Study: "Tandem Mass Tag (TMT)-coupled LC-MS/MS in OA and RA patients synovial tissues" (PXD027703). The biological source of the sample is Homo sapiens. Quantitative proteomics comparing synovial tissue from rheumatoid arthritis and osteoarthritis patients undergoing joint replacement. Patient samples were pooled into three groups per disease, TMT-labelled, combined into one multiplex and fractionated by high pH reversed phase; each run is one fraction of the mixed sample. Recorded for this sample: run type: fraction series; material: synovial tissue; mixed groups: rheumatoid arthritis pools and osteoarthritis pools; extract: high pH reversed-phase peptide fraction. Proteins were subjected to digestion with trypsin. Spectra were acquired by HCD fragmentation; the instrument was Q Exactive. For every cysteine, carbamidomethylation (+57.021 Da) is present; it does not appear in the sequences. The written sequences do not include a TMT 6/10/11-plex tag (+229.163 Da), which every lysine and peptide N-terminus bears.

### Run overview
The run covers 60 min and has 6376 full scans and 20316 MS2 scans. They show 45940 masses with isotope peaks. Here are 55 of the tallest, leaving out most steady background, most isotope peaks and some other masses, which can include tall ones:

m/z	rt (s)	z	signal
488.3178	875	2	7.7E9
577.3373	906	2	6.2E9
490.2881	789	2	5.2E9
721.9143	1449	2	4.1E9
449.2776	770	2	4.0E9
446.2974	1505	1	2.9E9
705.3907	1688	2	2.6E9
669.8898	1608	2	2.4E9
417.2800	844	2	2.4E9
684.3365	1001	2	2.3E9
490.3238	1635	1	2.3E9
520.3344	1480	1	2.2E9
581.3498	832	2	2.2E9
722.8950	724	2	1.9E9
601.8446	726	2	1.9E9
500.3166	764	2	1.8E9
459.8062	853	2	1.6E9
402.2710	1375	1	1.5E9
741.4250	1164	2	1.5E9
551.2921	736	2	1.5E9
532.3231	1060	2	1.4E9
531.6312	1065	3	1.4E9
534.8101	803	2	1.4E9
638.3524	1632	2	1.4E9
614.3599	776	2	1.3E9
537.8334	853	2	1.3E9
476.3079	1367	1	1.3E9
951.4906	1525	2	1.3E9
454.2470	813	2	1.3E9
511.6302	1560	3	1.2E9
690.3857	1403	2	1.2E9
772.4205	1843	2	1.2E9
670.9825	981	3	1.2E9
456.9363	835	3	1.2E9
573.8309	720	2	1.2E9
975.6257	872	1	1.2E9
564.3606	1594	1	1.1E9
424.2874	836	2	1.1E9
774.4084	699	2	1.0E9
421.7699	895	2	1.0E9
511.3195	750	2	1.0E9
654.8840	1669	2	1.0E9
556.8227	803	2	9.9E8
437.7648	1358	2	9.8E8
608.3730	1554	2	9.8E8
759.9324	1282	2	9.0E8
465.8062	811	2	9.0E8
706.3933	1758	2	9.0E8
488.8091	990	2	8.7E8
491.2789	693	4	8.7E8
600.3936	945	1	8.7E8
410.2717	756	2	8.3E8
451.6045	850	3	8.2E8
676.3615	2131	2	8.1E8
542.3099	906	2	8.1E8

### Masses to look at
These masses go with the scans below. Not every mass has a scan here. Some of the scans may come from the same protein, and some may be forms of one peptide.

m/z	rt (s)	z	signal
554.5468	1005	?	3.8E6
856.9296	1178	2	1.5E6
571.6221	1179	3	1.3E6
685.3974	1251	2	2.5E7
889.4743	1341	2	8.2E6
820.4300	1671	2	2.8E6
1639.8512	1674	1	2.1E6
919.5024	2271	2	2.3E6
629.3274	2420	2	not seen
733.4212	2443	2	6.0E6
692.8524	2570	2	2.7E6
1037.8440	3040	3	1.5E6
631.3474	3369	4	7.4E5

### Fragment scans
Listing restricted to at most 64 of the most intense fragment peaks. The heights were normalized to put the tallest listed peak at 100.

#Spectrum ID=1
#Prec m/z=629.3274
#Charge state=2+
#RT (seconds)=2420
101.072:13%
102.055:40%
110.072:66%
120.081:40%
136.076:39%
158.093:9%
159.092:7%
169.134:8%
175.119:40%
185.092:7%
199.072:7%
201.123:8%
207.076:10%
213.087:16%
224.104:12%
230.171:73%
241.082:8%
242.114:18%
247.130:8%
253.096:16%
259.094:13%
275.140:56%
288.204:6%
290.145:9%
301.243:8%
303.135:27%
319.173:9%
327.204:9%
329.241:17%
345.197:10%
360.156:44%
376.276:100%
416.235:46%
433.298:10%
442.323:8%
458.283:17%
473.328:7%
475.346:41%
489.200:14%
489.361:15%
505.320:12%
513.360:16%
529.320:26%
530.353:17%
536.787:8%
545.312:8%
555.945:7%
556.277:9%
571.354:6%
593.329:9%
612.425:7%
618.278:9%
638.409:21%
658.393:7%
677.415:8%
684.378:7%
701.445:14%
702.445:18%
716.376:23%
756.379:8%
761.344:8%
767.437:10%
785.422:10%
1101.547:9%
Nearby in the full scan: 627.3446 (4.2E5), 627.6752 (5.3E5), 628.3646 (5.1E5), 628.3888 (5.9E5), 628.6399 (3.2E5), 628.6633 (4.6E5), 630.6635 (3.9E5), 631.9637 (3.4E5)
Possible peptides:
- DAASGSFFAR [90%]
Peak assignments: 175.12 -> y1; 345.20 -> b1; 416.24 -> b2; 158.09 -> y1-NH3; 120.08 -> imm F; 230.17 -> tag ion

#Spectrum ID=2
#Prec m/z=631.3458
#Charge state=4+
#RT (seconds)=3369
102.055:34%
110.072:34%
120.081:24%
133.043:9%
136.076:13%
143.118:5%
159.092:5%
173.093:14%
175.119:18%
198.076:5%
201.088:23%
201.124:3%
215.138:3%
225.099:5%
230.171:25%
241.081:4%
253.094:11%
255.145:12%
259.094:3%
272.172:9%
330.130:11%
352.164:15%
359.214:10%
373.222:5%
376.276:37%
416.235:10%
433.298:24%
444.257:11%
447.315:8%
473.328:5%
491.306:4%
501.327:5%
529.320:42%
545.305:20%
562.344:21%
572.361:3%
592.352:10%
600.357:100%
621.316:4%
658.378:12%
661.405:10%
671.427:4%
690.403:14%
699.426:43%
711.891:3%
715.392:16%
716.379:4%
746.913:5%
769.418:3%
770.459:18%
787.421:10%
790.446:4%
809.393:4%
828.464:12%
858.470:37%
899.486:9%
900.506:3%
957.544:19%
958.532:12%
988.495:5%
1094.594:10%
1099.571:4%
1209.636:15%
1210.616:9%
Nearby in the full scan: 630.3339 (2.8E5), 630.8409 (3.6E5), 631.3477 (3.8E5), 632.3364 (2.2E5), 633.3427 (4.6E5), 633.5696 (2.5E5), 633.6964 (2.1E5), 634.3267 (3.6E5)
Possible peptides:
- EGLAVAEEALVDHVAELTATPR as its M+2 isotope [99%]
Peak assignments: 175.12 -> y1; 272.17 -> y2; 373.22 -> y3; 444.26 -> y4; 545.31 -> y5; 658.38 -> y6; 787.42 -> y7; 858.47 -> y8; 957.54 -> y9; 1094.59 -> y10; 1209.64 -> y11; 746.91 -> y14++; 359.21 -> b1; 416.24 -> b2; 529.32 -> b3; 600.36 -> b4; 699.43 -> b5; 770.46 -> b6; 1099.57 -> b9; 255.15 -> y2-NH3; 769.42 -> y7-H2O; 501.33 -> a3; 572.36 -> a4; 671.43 -> a5; 173.09 -> int TA; 201.09 -> int AE; 215.14 -> int LT; 225.10 -> int DH-CO; 241.08 -> int EE-H2O; 253.09 -> int DH; 259.09 -> int EE; 330.13 -> int AEE; 352.16 -> int VDH; 102.06 -> imm E; 110.07 -> imm H; 230.17 -> tag ion

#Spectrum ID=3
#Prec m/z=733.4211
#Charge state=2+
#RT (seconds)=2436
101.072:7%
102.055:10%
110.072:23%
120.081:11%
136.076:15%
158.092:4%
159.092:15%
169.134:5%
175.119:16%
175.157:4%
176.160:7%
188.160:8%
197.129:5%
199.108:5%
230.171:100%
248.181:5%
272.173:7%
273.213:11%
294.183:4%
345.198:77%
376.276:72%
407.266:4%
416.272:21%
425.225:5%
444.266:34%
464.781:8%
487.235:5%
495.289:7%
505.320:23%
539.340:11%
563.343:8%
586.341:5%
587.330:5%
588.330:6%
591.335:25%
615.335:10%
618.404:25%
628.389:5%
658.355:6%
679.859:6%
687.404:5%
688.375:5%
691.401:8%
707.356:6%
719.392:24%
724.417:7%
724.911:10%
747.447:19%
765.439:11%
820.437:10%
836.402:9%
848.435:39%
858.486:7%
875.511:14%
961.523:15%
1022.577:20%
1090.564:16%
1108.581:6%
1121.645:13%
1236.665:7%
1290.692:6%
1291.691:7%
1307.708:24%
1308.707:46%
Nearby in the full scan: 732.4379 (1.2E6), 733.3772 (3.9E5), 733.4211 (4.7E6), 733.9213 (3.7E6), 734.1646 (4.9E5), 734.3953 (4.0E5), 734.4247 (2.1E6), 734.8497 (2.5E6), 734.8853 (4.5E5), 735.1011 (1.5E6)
Possible peptides:
- DVFQELEK [99%]
Peak assignments: 376.28 -> y1; 505.32 -> y2; 618.40 -> y3; 747.45 -> y4; 875.51 -> y5; 1022.58 -> y6; 1121.65 -> y7; 345.20 -> b1; 444.27 -> b2; 591.34 -> b3; 719.39 -> b4; 848.44 -> b5; 961.52 -> b6; 1090.56 -> b7; 858.49 -> y5-NH3; 416.27 -> a2; 563.34 -> a3; 691.40 -> a4; 820.44 -> a5; 724.42 -> precursor-H2O++; 724.91 -> precursor-NH3++; 101.07 -> imm Q; 102.06 -> imm E; 120.08 -> imm F; 230.17 -> tag ion

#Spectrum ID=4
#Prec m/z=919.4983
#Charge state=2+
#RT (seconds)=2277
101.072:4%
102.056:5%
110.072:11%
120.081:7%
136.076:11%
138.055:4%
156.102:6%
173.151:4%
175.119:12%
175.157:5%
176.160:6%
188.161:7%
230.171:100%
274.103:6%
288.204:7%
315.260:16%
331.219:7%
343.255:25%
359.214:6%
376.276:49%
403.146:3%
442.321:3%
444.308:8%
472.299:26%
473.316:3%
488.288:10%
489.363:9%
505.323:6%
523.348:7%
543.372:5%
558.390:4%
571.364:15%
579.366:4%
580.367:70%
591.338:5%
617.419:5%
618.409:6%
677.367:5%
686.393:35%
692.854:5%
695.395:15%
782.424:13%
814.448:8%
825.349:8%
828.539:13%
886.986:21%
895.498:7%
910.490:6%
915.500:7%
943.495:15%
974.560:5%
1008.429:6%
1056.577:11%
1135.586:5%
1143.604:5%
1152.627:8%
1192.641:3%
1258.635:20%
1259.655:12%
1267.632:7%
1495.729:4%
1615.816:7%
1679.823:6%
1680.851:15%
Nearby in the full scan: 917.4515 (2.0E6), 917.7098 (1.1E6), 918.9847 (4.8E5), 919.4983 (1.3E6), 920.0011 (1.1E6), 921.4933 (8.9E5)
Possible peptides:
- LEVDQELSN(+0.98)GFK [99%]
Peak assignments: 376.28 -> y1; 523.35 -> y2; 580.37 -> y3; 695.40 -> y4; 782.42 -> y5; 895.50 -> y6; 1152.63 -> y8; 1267.63 -> y9; 1495.73 -> y11; 343.26 -> b1; 472.30 -> b2; 571.36 -> b3; 686.39 -> b4; 814.45 -> b5; 943.50 -> b6; 1056.58 -> b7; 1143.60 -> b8; 1258.64 -> b9; 1135.59 -> y8-NH3; 315.26 -> a1; 444.31 -> a2; 543.37 -> a3; 915.50 -> a6; 910.49 -> precursor-H2O++; 101.07 -> imm Q; 102.06 -> imm E; 120.08 -> imm F; 230.17 -> tag ion

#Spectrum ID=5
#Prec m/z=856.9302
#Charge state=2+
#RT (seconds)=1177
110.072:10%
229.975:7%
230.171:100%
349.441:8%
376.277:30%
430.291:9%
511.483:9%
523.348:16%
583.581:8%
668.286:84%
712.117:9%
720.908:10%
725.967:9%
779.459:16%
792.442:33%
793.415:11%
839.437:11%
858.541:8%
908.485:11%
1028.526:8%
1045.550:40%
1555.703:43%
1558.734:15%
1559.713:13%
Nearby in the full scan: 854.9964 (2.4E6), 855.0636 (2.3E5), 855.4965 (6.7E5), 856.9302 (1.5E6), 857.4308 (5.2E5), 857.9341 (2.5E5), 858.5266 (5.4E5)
Possible peptides:
- YCDHENAAFK [90%]
Peak assignments: 376.28 -> y1; 523.35 -> y2; 779.46 -> y5; 1045.55 -> y7; 668.29 -> b3; 1028.53 -> y7-NH3; 110.07 -> imm H; 230.17 -> tag ion

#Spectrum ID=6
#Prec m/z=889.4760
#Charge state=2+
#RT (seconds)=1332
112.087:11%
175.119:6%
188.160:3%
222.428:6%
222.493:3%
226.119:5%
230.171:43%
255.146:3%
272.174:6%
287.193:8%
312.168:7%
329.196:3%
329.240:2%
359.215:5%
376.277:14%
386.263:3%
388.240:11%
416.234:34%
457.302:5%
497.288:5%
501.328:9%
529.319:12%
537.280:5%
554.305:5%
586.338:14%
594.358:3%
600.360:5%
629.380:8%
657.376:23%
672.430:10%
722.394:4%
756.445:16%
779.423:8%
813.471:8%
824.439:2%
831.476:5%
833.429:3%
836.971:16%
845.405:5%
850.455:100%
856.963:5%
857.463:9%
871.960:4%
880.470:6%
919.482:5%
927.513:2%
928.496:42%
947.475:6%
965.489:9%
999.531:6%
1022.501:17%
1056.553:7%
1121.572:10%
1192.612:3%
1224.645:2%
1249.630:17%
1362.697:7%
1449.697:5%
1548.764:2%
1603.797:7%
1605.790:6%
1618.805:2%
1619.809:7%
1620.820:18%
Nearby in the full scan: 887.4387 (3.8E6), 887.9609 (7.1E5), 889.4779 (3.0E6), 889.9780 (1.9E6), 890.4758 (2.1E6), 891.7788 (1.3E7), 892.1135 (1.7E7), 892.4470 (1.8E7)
Possible peptides:
- GEIGAVGN(+0.98)AGPAGPAGPR [99%]
Peak assignments: 175.12 -> y1; 272.17 -> y2; 329.20 -> y3; 497.29 -> y5; 554.31 -> y6; 722.39 -> y8; 779.42 -> y9; 850.46 -> y10; 965.49 -> y11; 1022.50 -> y12; 1121.57 -> y13; 1192.61 -> y14; 1249.63 -> y15; 1362.70 -> y16; 287.19 -> b1; 416.23 -> b2; 529.32 -> b3; 586.34 -> b4; 657.38 -> b5; 756.45 -> b6; 813.47 -> b7; 928.50 -> b8; 999.53 -> b9; 1056.55 -> b10; 1224.65 -> b12; 255.15 -> y2-NH3; 312.17 -> y3-NH3; 537.28 -> y6-NH3; 833.43 -> y10-NH3; 388.24 -> a2; 501.33 -> a3; 629.38 -> a5; 880.47 -> precursor-H2O++; 226.12 -> int AGP; 112.09 -> imm R-NH3; 230.17 -> tag ion

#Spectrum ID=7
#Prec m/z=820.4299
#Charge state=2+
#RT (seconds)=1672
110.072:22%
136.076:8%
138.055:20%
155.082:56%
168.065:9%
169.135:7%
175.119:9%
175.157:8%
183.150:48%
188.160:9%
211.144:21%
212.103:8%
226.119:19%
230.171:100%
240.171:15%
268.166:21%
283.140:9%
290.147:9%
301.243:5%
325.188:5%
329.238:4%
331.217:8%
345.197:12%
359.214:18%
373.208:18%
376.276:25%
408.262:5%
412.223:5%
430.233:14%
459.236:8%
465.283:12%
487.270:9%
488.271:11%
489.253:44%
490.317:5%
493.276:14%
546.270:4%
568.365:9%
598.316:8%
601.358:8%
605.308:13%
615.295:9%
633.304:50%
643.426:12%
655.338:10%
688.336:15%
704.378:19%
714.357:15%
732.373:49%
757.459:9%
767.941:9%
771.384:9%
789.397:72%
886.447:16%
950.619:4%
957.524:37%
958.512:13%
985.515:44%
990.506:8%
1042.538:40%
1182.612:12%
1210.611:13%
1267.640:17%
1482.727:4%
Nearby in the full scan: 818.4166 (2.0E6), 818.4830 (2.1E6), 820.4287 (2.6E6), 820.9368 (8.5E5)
Possible peptides:
- GSDGSVGPVGPAGPIGS [99%]
Peak assignments: 373.21 -> y4; 430.23 -> y5; 598.32 -> y7; 655.34 -> y8; 489.25 -> b3; 546.27 -> b4; 633.30 -> b5; 732.37 -> b6; 789.40 -> b7; 886.45 -> b8; 985.52 -> b9; 1042.54 -> b10; 1210.61 -> b12; 1267.64 -> b13; 412.22 -> y5-H2O; 615.30 -> b5-H2O; 714.36 -> b6-H2O; 771.38 -> b7-H2O; 605.31 -> a5; 704.38 -> a6; 957.52 -> a9; 226.12 -> int GPA; 268.17 -> int GPI; 283.14 -> int GPAG; 325.19 -> int VGPA; 493.28 -> int PAGPIG; 230.17 -> tag ion

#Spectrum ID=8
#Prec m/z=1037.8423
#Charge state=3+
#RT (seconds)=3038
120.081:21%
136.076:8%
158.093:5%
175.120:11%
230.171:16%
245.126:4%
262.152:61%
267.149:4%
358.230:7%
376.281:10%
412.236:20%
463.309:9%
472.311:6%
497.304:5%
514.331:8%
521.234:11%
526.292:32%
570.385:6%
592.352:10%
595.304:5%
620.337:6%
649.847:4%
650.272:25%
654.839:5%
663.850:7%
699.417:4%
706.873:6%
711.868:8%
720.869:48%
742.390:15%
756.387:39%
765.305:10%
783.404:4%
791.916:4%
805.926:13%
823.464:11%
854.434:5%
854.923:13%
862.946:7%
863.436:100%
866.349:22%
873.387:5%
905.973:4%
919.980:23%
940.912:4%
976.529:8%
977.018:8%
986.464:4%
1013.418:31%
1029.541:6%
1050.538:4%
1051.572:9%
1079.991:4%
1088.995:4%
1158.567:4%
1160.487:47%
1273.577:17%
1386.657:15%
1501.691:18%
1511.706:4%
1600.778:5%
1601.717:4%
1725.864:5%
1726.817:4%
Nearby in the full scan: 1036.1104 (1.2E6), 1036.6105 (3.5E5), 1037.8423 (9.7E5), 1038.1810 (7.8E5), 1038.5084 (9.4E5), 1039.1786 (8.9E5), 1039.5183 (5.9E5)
Possible peptides:
- QRPPDLDTSSNAVDLLFFTDESGDSR [99%]
Peak assignments: 175.12 -> y1; 262.15 -> y2; 521.23 -> y5; 650.27 -> y6; 765.31 -> y7; 866.35 -> y8; 1013.42 -> y9; 1160.49 -> y10; 1273.58 -> y11; 1386.66 -> y12; 1501.69 -> y13; 358.23 -> b1; 514.33 -> b2; 823.46 -> b5; 412.24 -> b5++; 1051.57 -> b7; 526.29 -> b7++; 620.34 -> b9++; 663.85 -> b10++; 720.87 -> b11++; 756.39 -> b12++; 805.93 -> b13++; 1725.86 -> b14; 863.44 -> b14++; 919.98 -> b15++; 976.53 -> b16++; 158.09 -> y1-NH3; 245.13 -> y2-NH3; 497.30 -> b2-NH3; 654.84 -> b10-H2O++; 711.87 -> b11-H2O++; 854.43 -> b14-H2O++; 854.92 -> b14-NH3++; 120.08 -> imm F; 230.17 -> tag ion

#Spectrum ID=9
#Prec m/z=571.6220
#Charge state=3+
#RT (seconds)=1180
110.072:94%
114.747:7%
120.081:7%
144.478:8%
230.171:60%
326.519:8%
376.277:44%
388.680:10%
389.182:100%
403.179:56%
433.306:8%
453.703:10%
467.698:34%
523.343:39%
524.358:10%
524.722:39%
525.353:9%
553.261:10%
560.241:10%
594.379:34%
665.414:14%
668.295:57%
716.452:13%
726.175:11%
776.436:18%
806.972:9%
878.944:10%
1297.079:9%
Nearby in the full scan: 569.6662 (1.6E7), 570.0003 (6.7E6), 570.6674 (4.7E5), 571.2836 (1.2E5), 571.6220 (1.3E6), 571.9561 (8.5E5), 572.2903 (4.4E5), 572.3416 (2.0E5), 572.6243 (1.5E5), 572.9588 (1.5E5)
The same neutral mass as scan 5, in a different charge state and at about the same time. The peaks in common include scan 5's b3, y1 and y2.
Possible peptides:
- YCDHENAAFK [99%]
Peak assignments: 376.28 -> y1; 523.34 -> y2; 594.38 -> y3; 665.41 -> y4; 553.26 -> b2; 668.30 -> b3; 403.18 -> b4++; 467.70 -> b5++; 524.72 -> b6++; 560.24 -> b7++; 110.07 -> imm H; 120.08 -> imm F; 230.17 -> tag ion

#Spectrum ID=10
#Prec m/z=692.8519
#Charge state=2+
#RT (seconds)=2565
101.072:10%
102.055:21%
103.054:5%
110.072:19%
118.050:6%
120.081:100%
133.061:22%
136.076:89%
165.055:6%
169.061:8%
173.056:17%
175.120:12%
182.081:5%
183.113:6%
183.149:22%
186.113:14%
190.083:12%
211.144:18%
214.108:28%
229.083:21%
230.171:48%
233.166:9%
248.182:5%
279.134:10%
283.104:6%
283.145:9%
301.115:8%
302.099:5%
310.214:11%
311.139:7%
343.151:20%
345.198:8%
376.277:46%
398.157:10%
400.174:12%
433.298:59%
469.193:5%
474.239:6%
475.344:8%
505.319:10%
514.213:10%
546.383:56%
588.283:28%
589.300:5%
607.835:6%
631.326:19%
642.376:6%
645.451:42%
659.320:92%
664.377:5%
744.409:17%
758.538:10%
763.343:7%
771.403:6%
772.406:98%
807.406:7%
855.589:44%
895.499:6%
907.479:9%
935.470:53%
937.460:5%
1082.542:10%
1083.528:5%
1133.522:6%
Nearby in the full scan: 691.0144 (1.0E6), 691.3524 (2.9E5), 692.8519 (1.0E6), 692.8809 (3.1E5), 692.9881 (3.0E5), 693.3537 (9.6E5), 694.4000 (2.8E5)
Possible peptides:
- DENAIYFLGN [99%]
Peak assignments: 133.06 -> y1; 190.08 -> y2; 345.20 -> b1; 474.24 -> b2; 588.28 -> b3; 659.32 -> b4; 772.41 -> b5; 935.47 -> b6; 1082.54 -> b7; 173.06 -> y2-NH3; 631.33 -> a4; 744.41 -> a5; 907.48 -> a6; 283.15 -> int YF-CO; 311.14 -> int YF; 102.06 -> imm E; 120.08 -> imm F; 136.08 -> imm Y; 230.17 -> tag ion

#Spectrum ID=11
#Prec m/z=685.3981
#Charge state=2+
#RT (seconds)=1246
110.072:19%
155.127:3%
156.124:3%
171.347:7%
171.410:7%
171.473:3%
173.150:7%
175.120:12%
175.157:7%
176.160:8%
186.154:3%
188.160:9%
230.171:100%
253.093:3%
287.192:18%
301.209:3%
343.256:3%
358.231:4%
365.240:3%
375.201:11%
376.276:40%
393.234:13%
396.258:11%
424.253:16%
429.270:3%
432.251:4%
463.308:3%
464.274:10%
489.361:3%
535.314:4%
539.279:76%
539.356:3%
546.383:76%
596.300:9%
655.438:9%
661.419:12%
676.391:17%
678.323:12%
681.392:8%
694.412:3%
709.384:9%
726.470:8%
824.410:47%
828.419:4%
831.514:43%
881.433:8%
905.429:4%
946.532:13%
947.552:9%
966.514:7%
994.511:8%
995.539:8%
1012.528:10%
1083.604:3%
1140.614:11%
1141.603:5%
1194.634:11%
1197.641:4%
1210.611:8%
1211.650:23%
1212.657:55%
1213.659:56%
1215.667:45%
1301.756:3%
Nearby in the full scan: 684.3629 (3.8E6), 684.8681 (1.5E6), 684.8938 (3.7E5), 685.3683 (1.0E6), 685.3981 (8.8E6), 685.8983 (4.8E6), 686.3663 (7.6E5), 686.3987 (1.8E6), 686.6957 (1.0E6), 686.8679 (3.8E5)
Possible peptides:
- GHN(+0.98)GLDGLK [99%]
Peak assignments: 376.28 -> y1; 489.36 -> y2; 546.38 -> y3; 831.51 -> y6; 1083.60 -> y8; 287.19 -> b1; 424.25 -> b2; 539.28 -> b3; 596.30 -> b4; 709.38 -> b5; 824.41 -> b6; 881.43 -> b7; 994.51 -> b8; 396.26 -> a2; 681.39 -> a5; 676.39 -> precursor-H2O++; 253.09 -> int HN(+0.98); 110.07 -> imm H; 230.17 -> tag ion

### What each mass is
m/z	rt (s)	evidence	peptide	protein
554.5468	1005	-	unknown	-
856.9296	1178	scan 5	YCDHENAAFK	TOR1AIP1 (or a close relative)
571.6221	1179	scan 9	YCDHENAAFK	TOR1AIP1 (or a close relative)
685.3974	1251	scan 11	GHN(+0.98)GLDGLK	COL1A2
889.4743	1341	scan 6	GEIGAVGN(+0.98)AGPAGPAGPR	COL1A2
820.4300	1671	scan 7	GSDGSVGPVGPAGPIGS	COL1A2
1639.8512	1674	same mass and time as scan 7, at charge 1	GSDGSVGPVGPAGPIGS	COL1A2
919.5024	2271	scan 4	LEVDQELSN(+0.98)GFK	TOR1AIP1
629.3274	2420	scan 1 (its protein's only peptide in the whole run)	DAASGSFFAR	GAS2L3 (rests on one peptide)
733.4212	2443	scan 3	DVFQELEK	KYNU
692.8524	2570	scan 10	DENAIYFLGN	KYNU
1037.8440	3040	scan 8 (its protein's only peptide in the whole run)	QRPPDLDTSSNAVDLLFFTDESGDSR	C1R (rests on one peptide)
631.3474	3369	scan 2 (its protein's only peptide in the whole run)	EGLAVAEEALVDHVAELTATPR as its M+2 isotope	MYO1G (rests on one peptide)

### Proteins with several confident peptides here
- Scans 3 and 10: 2 peptides of Kynureninase (KYNU, Q16719). These scans cover residues 65-74 and 413-420 of its 465 residues.
- Scans 4, 5 and 9: 2 peptides of Torsin-1A-interacting protein 1 (TOR1AIP1, Q5JTV8). These scans cover residues 459-470 and 495-504 of its 583 residues. 1 of the peptides could also come from a close relative.
- Scans 6, 7 and 11: 3 peptides of Collagen alpha-2(I) chain (COL1A2, P08123). These scans cover residues 181-189, 235-251 and 265-282 of its 1366 residues.